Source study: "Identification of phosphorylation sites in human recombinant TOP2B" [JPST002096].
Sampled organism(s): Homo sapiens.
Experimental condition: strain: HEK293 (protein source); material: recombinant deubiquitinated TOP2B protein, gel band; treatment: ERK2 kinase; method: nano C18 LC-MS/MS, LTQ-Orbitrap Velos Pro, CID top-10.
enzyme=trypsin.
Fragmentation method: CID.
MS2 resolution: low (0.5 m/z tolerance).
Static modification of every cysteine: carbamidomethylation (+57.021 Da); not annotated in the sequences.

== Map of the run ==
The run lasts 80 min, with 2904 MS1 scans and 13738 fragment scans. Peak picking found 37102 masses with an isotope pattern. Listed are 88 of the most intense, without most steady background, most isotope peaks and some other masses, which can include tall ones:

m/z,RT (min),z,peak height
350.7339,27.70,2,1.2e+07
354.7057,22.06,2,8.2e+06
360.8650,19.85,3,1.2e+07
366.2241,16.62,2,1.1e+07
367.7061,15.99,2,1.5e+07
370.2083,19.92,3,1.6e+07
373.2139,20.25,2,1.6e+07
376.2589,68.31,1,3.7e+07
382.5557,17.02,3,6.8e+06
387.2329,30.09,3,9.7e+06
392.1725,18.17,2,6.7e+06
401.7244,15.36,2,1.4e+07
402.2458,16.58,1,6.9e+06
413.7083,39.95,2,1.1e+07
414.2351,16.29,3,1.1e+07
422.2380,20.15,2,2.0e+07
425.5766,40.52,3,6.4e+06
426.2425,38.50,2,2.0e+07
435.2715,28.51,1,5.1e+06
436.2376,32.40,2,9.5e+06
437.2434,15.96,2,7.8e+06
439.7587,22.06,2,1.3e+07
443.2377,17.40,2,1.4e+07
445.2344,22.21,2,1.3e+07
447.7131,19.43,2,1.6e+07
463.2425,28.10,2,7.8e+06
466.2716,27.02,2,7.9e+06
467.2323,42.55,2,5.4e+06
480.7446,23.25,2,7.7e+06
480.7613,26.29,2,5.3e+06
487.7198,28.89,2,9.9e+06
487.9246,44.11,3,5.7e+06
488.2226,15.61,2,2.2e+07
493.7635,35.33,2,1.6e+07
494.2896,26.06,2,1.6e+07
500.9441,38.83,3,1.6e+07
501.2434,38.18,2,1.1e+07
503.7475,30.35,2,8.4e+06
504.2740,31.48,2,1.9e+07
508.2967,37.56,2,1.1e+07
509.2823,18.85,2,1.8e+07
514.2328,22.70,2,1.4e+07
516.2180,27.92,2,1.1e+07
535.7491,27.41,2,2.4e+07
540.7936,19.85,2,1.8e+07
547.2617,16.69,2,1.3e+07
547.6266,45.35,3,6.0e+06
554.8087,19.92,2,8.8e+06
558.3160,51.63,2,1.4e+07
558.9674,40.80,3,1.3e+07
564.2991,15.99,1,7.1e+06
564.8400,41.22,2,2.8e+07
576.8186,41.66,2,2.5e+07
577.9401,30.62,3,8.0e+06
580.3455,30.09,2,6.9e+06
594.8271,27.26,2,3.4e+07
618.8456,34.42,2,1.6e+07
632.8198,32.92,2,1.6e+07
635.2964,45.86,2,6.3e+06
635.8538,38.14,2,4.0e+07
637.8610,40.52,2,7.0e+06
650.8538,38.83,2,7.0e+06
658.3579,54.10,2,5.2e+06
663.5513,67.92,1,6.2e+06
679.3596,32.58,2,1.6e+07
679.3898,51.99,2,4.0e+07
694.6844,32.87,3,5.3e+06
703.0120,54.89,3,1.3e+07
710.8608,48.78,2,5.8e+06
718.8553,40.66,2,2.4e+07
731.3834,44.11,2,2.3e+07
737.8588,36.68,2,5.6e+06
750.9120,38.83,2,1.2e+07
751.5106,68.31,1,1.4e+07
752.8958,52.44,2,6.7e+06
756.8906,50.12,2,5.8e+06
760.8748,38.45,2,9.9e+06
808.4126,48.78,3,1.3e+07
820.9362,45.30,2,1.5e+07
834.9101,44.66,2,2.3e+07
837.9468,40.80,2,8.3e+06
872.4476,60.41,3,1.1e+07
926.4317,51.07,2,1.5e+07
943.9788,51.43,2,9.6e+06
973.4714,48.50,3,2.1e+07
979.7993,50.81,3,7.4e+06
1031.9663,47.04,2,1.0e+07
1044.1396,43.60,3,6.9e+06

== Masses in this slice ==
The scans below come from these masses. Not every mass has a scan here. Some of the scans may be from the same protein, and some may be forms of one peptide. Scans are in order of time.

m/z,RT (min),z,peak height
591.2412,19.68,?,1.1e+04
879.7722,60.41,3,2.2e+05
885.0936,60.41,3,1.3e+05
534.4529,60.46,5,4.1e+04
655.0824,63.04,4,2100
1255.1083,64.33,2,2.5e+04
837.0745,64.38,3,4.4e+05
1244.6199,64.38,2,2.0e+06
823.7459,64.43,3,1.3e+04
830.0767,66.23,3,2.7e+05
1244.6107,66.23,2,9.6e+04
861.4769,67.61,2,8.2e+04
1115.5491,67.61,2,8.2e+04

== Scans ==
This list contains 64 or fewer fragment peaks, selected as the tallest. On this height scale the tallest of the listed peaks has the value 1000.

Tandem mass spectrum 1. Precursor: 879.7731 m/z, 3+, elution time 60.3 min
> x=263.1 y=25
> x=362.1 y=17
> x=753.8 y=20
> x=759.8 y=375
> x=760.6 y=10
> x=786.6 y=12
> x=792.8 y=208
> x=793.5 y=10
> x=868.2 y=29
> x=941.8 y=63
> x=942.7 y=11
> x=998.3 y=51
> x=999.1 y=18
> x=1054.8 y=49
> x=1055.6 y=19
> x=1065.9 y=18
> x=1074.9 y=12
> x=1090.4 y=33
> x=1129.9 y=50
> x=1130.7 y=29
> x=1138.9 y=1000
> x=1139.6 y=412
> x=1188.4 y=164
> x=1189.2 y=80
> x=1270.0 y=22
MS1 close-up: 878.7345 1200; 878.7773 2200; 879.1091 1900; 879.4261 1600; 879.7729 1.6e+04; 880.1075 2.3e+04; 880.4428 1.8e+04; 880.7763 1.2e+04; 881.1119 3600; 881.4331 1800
Marked peaks: 868.2: y15++, 941.8: y16++ +F, 998.3: y17++ +I, 1054.8: y18++ +L, 1090.4: y19++ +A, 1138.9: y20++ +P, 759.8: y20+++, 1188.4: y21++ +V, 792.8: y21+++, 1270.0: y22++ +Y, 263.1: b2+ +VY, 362.1: b3+ +V
Peptide call: VYVPALIFGQLLTSSNYDDDEKK with a sodium ion in place of a proton (+21.982 Da); the site is not settled (0.40)
From: DNA topoisomerase 2-beta (TOP2B, Q02880), if the peptide is right

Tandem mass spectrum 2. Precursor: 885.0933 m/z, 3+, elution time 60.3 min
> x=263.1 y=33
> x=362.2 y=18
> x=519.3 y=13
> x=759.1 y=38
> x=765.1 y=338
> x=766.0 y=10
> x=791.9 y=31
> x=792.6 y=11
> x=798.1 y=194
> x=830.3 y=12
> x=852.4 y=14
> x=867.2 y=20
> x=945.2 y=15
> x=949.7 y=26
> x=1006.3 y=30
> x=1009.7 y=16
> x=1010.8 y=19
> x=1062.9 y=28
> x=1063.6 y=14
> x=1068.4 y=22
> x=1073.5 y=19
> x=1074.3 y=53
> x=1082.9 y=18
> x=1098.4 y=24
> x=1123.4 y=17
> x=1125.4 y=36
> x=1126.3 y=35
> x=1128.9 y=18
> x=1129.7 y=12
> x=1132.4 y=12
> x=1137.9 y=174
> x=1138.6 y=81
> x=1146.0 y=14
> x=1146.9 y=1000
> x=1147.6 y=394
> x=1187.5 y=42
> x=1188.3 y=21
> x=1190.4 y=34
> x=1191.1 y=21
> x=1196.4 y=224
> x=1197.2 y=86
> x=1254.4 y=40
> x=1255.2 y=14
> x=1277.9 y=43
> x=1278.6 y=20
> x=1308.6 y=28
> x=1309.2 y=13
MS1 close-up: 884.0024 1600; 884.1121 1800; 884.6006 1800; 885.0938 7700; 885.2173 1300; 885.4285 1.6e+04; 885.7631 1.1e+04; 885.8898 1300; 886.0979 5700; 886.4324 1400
Marked peaks: 949.7: y16++, 1006.3: y17++ +I, 1062.9: y18++ +L, 1098.4: y19++ +A, 1146.9: y20++ +P, 765.1: y20+++, 1196.4: y21++ +V, 798.1: y21+++, 1277.9: y22++ +Y, 263.1: b2+ +VY, 1068.4: b19++, 1125.4: b20++ +D, 1190.4: b21++ +E, 1254.4: b22++ +K, 1137.9: y20-H2O++ or y20-NH3++
Peptide call: VYVPALIFGQLLTSSNYDDDEKK with a calcium ion in place of two protons (+37.947 Da) (unlocalised) (0.40)
From: DNA topoisomerase 2-beta (TOP2B, Q02880), if the peptide is right

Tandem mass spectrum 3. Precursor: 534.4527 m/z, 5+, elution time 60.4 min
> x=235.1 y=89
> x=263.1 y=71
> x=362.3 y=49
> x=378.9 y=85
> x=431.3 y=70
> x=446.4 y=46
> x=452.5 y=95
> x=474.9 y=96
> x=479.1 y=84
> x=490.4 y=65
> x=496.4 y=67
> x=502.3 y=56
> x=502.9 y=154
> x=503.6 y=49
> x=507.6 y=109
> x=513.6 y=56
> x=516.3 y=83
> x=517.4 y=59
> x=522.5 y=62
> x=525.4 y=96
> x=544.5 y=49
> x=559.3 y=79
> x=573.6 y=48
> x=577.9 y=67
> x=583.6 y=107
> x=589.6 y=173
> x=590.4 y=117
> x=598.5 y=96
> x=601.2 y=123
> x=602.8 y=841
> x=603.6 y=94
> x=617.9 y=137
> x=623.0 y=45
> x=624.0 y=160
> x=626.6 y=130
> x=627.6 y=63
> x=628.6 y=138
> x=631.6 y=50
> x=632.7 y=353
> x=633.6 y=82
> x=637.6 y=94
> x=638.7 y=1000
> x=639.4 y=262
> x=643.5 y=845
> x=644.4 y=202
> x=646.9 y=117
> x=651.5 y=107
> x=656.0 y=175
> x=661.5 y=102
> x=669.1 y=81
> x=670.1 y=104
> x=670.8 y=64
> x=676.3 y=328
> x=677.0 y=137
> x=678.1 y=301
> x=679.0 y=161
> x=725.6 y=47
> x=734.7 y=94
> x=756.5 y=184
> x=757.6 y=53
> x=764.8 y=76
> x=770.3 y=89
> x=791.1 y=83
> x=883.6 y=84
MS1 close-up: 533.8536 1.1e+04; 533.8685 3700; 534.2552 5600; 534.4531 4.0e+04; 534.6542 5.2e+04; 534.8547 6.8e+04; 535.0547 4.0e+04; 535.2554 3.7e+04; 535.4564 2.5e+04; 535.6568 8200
Marked peaks: 678.1: y11++, 734.7: y12++ +L, 791.1: y13++ +L, 883.6: y15++ +GQ, 638.7: y16+++ +F, 676.3: y17+++ +I, 263.1: b2+ +VY, 362.3: b3+ +V, 643.5: b6+ +PAL, 756.5: b7+ +I, 235.1: a2+, 431.3: a4+, 452.5: y11+++ or b8++, 644.4: b6+ isotope, 757.6: b7+ isotope
Peptide call: VYVPALIFGQLLTSSNYDDDEKK with an iron(III) ion in place of three protons (+52.911 Da); the site is not settled (0.40)
From: DNA topoisomerase 2-beta (TOP2B, Q02880), if the peptide is right

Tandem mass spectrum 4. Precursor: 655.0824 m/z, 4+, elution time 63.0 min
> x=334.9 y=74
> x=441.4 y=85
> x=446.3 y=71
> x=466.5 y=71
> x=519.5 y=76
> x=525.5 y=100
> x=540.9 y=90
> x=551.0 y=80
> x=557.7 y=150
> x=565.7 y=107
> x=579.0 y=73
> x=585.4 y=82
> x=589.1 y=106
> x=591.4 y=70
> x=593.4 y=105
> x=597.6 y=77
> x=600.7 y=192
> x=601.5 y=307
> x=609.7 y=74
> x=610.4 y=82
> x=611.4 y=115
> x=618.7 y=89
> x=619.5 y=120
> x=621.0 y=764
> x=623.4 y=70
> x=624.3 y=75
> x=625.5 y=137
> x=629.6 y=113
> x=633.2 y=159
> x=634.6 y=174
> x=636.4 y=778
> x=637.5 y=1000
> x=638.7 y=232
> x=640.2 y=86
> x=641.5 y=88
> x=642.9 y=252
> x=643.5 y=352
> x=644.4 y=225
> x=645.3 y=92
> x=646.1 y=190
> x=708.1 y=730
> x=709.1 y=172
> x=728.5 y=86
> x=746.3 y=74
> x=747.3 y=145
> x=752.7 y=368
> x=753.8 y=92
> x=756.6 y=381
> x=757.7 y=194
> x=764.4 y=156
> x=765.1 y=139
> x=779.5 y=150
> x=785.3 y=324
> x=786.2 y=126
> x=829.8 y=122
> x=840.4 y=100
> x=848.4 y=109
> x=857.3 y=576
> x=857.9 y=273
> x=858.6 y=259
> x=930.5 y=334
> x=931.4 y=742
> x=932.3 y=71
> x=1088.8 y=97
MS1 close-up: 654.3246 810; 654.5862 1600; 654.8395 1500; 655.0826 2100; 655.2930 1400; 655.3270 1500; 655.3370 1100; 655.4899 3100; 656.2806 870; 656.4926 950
Marked peaks: 519.5: y4+, 708.1: y12++, 764.4: y13++ +L, 857.3: y15++ +GQ[Deamidated], 931.4: y16++ +F, 643.5: b6+, 756.6: b7+ +I, 441.4: b4-H2O+, 625.5: b6-H2O+, 752.7: b14++ or y20+++, 757.7: b7+ isotope
Peptide call: VYVPALIFGQ[Deamidated]LLTSSNYDDDEKK isolated at M+1 (0.50); VYVPALIFGQLLTSSN[Deamidated]YDDDEKK isolated at M+1 (0.35)
From: DNA topoisomerase 2-beta (TOP2B, Q02880)

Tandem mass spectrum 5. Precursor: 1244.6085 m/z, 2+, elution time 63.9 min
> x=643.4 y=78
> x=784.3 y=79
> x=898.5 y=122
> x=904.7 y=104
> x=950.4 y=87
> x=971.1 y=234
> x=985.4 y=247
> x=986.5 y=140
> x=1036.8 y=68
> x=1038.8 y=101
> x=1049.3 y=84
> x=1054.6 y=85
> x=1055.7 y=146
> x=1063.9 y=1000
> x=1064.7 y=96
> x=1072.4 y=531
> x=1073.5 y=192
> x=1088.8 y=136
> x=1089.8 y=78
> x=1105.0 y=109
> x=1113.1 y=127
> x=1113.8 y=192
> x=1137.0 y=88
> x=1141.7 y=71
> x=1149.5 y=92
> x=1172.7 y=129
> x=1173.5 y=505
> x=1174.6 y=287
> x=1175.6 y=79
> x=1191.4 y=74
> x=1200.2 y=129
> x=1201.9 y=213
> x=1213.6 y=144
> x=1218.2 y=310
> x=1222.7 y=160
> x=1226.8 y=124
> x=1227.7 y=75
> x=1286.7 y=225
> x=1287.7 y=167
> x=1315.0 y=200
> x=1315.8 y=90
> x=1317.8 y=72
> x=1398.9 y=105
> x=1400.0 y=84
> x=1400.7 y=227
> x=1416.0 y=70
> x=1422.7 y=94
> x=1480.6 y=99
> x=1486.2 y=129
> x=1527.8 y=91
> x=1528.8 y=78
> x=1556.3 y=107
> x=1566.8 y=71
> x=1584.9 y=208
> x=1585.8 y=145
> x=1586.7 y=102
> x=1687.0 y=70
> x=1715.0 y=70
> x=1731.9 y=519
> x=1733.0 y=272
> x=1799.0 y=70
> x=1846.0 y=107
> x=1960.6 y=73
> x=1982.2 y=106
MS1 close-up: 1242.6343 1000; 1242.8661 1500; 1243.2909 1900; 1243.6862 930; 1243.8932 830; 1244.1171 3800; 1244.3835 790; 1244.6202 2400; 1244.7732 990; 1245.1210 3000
Marked peaks: 784.3: y6+, 898.5: y7+ +N, 985.4: y8+ +S, 1072.4: y9+ +S, 1173.5: y10+ +T, 1286.7: y11+ +L, 1527.8: y13+ +QL, 1584.9: y14+ +G, 1731.9: y15+ +F, 1063.9: y19++, 1113.1: y20++ +V, 643.4: b6+, 1088.8: b10+, 1201.9: b11+ +L, 1315.0: b12+ +L, 1416.0: b13+ +T, 1982.2: b18+, 1566.8: y14-H2O+, 1715.0: y15-NH3+, 1398.9: b13-NH3+, 1687.0: b16-NH3+, 1054.6: y9-H2O+ or y19-H2O++, 986.5: y8+ isotope, 1073.5: y9+ isotope, 1089.8: b10+ isotope, 1174.6: y10+ isotope, 1287.7: y11+ isotope, 1315.8: b12+ isotope, 1400.0: b13-NH3+ isotope, 1528.8: y13+ isotope, 1585.8: y14+ isotope, 1733.0: y15+ isotope
Peptide call: VYVPALIFGQLLTSSNYDDDEK isolated at M+1 (0.40); VYVPALIFGQLLTSSN[Deamidated]YDDDEK (0.10); VYVPALIFGQ[Deamidated]LLTSSNYDDDEK (0.10)
From: DNA topoisomerase 2-beta (TOP2B, Q02880), if the peptide is right

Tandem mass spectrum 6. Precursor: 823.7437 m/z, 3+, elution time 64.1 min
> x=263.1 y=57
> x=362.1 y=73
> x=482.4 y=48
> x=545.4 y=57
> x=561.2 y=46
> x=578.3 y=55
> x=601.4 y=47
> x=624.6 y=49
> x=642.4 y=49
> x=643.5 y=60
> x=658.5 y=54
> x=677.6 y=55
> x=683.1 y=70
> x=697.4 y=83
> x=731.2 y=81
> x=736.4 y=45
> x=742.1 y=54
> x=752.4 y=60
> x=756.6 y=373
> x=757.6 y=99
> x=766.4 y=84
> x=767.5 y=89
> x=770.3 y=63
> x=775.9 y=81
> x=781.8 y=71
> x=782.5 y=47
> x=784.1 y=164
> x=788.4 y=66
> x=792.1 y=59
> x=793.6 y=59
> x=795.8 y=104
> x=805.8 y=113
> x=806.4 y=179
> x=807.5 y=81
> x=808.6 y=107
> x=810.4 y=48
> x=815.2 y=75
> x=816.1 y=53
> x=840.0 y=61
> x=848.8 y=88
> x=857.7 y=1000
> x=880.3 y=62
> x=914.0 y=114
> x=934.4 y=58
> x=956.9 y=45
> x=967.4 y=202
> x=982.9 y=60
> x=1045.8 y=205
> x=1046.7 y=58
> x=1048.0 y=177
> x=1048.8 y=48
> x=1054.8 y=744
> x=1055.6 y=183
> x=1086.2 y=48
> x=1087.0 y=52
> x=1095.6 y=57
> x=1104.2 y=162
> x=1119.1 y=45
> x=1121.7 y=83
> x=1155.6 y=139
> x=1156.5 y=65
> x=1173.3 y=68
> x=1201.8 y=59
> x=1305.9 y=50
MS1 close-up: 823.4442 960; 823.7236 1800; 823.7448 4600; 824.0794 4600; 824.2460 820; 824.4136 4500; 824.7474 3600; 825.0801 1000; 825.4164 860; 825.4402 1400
Marked peaks: 766.4: y6+, 880.3: y7+ +N, 967.4: y8+ +S, 1155.6: y10+ +TS, 578.3: y10++, 784.1: y14++, 857.7: y15++ +F, 914.0: y16++ +I, 1104.2: y20++, 263.1: b2+ +VY, 362.1: b3+ +V, 643.5: b6+ +PAL, 756.6: b7+ +I, 1201.8: b11+, 795.8: b15++, 934.4: b17++ +NY, 1045.8: y19-H2O++, 1054.8: y19++ or y9+, 757.6: b7+ isotope, 1156.5: y10+ isotope
Peptide call: VYVPALIFGQLLTSSNYDDD[Dehydrated]EK (0.30); VYVPALIFGQLLTSSNYD[Dehydrated]DDEK (0.20); VYVPALIFGQLLTSSNYDD[Dehydrated]DEK (0.20); VYVPALIFGQLLTSSNYDDDE[Dehydrated]K (0.15)
The peaks do not settle the modification site.
From: DNA topoisomerase 2-beta (TOP2B, Q02880)

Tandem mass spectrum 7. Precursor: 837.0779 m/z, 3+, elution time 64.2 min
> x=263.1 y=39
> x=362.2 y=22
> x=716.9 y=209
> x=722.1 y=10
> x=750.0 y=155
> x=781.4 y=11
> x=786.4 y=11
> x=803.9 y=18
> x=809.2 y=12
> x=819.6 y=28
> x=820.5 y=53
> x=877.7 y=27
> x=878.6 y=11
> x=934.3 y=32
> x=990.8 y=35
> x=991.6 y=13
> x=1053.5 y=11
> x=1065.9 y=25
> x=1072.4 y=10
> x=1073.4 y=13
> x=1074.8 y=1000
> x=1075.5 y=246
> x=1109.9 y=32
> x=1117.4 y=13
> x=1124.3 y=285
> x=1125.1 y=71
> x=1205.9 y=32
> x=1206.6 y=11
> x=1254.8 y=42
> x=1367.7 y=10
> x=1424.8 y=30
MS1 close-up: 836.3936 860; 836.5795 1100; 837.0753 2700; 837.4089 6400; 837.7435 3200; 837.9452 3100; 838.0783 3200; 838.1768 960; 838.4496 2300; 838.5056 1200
Marked peaks: 877.7: y15++, 990.8: y17++ +LI, 1074.8: y19++ +PA, 1124.3: y20++ +V, 1205.9: y21++ +Y, 263.1: b2+ +VY, 362.2: b3+ +V
Peptide call: VYVPALIFGQLLTSSNYDDDEK, carrying a sodium ion in place of a proton (+21.982 Da) at an undetermined site (0.40)
From: DNA topoisomerase 2-beta (TOP2B, Q02880), if the peptide is right

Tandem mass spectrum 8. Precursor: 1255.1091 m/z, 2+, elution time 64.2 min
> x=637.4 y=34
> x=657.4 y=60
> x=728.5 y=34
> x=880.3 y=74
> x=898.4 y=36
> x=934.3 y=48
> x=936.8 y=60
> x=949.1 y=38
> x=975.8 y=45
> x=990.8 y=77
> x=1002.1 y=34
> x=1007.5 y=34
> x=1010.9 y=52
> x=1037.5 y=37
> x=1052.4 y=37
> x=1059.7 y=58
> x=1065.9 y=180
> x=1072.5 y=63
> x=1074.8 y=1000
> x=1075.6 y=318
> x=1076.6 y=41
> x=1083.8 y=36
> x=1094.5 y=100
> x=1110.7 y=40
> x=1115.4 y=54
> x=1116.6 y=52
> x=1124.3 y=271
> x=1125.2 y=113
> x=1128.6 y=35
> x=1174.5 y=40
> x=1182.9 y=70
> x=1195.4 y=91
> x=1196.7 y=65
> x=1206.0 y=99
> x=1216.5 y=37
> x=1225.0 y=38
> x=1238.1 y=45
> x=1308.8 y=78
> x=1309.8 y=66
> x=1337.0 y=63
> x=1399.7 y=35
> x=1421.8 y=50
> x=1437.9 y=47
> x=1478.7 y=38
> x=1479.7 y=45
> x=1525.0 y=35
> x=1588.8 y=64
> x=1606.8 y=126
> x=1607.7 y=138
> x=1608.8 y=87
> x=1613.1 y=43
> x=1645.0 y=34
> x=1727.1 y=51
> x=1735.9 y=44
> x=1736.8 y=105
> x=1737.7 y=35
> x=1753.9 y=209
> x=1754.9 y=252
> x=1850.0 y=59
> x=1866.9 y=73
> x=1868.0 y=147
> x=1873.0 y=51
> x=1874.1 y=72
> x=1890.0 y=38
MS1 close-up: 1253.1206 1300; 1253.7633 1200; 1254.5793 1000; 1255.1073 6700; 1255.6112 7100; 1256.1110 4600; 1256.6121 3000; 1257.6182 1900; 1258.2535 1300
Marked peaks: no assignments
Peptide call: no reliable match

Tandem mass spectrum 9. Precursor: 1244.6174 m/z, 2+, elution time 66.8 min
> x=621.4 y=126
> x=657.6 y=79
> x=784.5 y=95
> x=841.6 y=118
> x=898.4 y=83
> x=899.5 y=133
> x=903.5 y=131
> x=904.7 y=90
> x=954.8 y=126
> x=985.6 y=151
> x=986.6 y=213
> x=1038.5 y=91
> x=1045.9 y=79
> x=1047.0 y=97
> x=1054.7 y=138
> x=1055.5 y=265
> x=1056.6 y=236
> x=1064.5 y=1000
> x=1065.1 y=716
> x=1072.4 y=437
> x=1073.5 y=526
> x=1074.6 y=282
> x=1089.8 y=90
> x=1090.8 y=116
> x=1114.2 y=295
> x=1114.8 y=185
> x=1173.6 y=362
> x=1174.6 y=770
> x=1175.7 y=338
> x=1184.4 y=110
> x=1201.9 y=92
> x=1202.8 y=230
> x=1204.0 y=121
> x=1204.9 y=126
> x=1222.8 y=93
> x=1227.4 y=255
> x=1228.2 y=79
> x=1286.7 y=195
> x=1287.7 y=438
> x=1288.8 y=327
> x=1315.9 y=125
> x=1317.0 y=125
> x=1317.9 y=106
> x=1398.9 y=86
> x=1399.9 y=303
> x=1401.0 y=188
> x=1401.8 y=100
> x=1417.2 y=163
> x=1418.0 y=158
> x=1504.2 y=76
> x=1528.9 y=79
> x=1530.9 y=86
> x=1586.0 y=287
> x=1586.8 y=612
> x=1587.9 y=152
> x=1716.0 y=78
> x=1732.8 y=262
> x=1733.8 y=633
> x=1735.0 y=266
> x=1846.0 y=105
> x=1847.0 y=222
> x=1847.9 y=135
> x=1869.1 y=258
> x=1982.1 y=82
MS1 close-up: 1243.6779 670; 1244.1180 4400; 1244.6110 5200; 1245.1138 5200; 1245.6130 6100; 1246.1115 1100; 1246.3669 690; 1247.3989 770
Marked peaks: 621.4: y5+, 784.5: y6+ +Y, 898.4: y7+ +N, 985.6: y8+ +S, 1072.4: y9+ +S, 1173.6: y10+ +T, 1286.7: y11+ +L, 1399.9: y12+ +L, 1528.9: y13+ +Q[Deamidated], 1586.0: y14+ +G, 1732.8: y15+ +F, 1846.0: y16+ +I, 1064.5: y19++ +PAL, 903.5: b8+, 1089.8: b10+ +GQ[Deamidated], 1202.8: b11+ +L, 1315.9: b12+ +L, 1417.2: b13+ +T, 1504.2: b14+ +S, 1716.0: y15-NH3+, 1398.9: b13-H2O+, 1204.0: b11+ isotope, 1317.0: b12+ isotope, 1401.0: y12+ isotope, 1418.0: b13+ isotope
Peptide call: VYVPALIFGQ[Deamidated]LLTSSNYDDDEK (0.95)
From: DNA topoisomerase 2-beta (TOP2B, Q02880)

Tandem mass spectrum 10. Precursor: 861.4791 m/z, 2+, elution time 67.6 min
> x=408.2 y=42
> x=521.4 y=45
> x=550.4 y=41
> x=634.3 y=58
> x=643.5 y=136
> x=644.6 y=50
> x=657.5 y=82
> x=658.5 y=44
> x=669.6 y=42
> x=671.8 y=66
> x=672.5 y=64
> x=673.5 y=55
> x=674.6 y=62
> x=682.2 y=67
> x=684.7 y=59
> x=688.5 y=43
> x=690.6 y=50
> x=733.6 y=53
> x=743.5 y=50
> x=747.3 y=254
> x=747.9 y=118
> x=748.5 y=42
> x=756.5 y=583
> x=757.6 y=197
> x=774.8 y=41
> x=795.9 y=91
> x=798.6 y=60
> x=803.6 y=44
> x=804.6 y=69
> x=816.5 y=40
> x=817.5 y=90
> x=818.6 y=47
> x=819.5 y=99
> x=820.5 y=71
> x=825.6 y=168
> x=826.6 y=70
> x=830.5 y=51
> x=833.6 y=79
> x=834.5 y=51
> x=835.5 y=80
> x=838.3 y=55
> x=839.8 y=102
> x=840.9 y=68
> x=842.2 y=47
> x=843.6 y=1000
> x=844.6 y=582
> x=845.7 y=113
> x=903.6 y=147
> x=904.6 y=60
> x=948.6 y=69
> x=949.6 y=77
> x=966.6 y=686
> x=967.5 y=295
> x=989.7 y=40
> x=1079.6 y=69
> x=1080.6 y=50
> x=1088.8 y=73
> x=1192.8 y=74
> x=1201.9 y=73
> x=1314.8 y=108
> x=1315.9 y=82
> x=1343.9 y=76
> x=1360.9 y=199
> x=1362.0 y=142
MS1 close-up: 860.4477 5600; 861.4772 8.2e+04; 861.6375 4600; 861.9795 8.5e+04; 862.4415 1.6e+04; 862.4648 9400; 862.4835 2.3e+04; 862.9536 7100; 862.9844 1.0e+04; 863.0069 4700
Against scan 9, this peptide measures about 766.28 Da lighter. Shared peaks include that scan's b8+. Moved by the same mass: that scan's y14+ to 819.5 (y8+ here), y15+ to 966.6 (y9+ here), y16+ to 1079.6 (y10+ here).
Marked peaks: 408.2: y4+, 521.4: y5+ +L, 634.3: y6+ +L, 819.5: y8+ +GQ, 966.6: y9+ +F, 1079.6: y10+ +I, 1192.8: y11+ +L, 1360.9: y13+ +PA, 643.5: b6+, 756.5: b7+ +I, 903.6: b8+ +F, 1088.8: b10+ +GQ, 1201.9: b11+ +L, 1314.8: b12+ +L, 948.6: y9-H2O+, 949.6: y9-NH3+, 644.6: b6+ isotope, 757.6: b7+ isotope, 904.6: b8+ isotope, 967.5: y9+ isotope, 1080.6: y10+ isotope, 1315.9: b12+ isotope, 1362.0: y13+ isotope
Peptide call: VYVPALIFGQLLTSSN (0.99)
From: DNA topoisomerase 2-beta (TOP2B, Q02880)

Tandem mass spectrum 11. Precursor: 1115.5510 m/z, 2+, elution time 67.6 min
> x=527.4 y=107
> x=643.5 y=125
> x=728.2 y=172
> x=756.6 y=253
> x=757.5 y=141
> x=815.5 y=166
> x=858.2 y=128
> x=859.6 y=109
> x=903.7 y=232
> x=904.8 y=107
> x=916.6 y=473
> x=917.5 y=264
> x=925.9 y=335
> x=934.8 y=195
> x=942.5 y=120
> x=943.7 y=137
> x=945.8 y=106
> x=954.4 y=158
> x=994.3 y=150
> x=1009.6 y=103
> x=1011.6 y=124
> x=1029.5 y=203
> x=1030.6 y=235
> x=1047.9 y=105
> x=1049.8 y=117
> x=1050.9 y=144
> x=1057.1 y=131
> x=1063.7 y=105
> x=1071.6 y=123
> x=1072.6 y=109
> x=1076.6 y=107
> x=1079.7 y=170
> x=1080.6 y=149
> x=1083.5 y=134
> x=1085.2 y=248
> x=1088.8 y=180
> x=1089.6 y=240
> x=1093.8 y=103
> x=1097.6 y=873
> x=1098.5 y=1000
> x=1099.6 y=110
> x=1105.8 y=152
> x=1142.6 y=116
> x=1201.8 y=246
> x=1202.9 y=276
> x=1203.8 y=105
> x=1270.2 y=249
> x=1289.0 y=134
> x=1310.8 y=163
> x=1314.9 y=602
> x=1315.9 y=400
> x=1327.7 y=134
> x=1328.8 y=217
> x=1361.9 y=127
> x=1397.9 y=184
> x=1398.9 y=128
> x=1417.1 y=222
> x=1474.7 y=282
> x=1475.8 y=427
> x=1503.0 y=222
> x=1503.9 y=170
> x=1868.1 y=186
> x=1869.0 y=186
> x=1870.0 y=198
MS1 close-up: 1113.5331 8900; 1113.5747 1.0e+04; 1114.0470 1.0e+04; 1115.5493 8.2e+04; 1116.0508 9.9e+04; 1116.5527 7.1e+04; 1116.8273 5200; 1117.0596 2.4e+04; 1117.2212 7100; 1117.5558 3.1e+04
Relative to scan 10, the neutral mass is about 508.14 Da heavier. The two peak together, so the shorter may have broken off the longer in the ion source. Recurring here: that scan's b6+, b7+, b8+, b10+, b11+ and b12+. Shifted by that mass: scan 10's y4+ to 916.6 (y8+ here), y5+ to 1029.5 (y9+ here), y6+ to 1142.6 (y10+ here), y8+ to 1327.7 (y12+ here), y9+ to 1474.7 (y13+ here).
Marked peaks: 527.4: y4+, 728.2: y6+ +SN, 815.5: y7+ +S, 916.6: y8+ +T, 1029.5: y9+ +L, 1142.6: y10+ +L, 1327.7: y12+ +GQ, 1474.7: y13+ +F, 1869.0: y17+, 643.5: b6+, 756.6: b7+ +I, 903.7: b8+ +F, 1088.8: b10+ +GQ, 1201.8: b11+ +L, 1314.9: b12+ +L, 1503.0: b14+ +TS, 1071.6: b10-NH3+, 1397.9: b13-H2O+, 757.5: b7+ isotope, 904.8: b8+ isotope, 917.5: y8+ isotope, 1315.9: b12+ isotope, 1503.9: b14+ isotope, 1870.0: y17+ isotope
Peptide call: VYVPALIFGQLLTSSNYDDD (0.99)
From: DNA topoisomerase 2-beta (TOP2B, Q02880)

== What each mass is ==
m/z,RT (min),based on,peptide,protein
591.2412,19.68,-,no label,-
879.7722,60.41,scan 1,"VYVPALIFGQLLTSSNYDDDEKK and a sodium ion in place of a proton (+21.982 Da), position not fixed by the fragments (only a guess)","TOP2B, if the peptide is right"
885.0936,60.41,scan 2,VYVPALIFGQLLTSSNYDDDEKK with a calcium ion in place of two protons (+37.947 Da) (unlocalised) (only a guess),"TOP2B, if the peptide is right"
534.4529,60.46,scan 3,"VYVPALIFGQLLTSSNYDDDEKK and an iron(III) ion in place of three protons (+52.911 Da), position not fixed by the fragments (only a guess)","TOP2B, if the peptide is right"
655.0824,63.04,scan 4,VYVPALIFGQ[Deamidated]LLTSSNYDDDEKK isolated at M+1 (uncertain),TOP2B
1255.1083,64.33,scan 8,no label,-
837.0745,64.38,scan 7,"VYVPALIFGQLLTSSNYDDDEK and a sodium ion in place of a proton (+21.982 Da), position not fixed by the fragments (only a guess)","TOP2B, if the peptide is right"
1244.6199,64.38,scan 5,VYVPALIFGQLLTSSNYDDDEK isolated at M+1 (only a guess),"TOP2B, if the peptide is right"
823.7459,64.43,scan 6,VYVPALIFGQLLTSSNYDDD[Dehydrated]EK (site uncertain),TOP2B
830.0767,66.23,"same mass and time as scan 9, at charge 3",VYVPALIFGQ[Deamidated]LLTSSNYDDDEK,TOP2B
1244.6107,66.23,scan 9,VYVPALIFGQ[Deamidated]LLTSSNYDDDEK,TOP2B
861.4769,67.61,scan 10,VYVPALIFGQLLTSSN,TOP2B
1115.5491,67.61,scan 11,VYVPALIFGQLLTSSNYDDD,TOP2B

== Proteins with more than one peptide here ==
- Scans 4, 6, 9, 10 and 11: 4 peptides of DNA topoisomerase 2-beta (TOP2B, Q02880). These scans cover residues 156-178 of its 1626 residues. Scans 1, 2, 3, 5 and 7 may belong here too.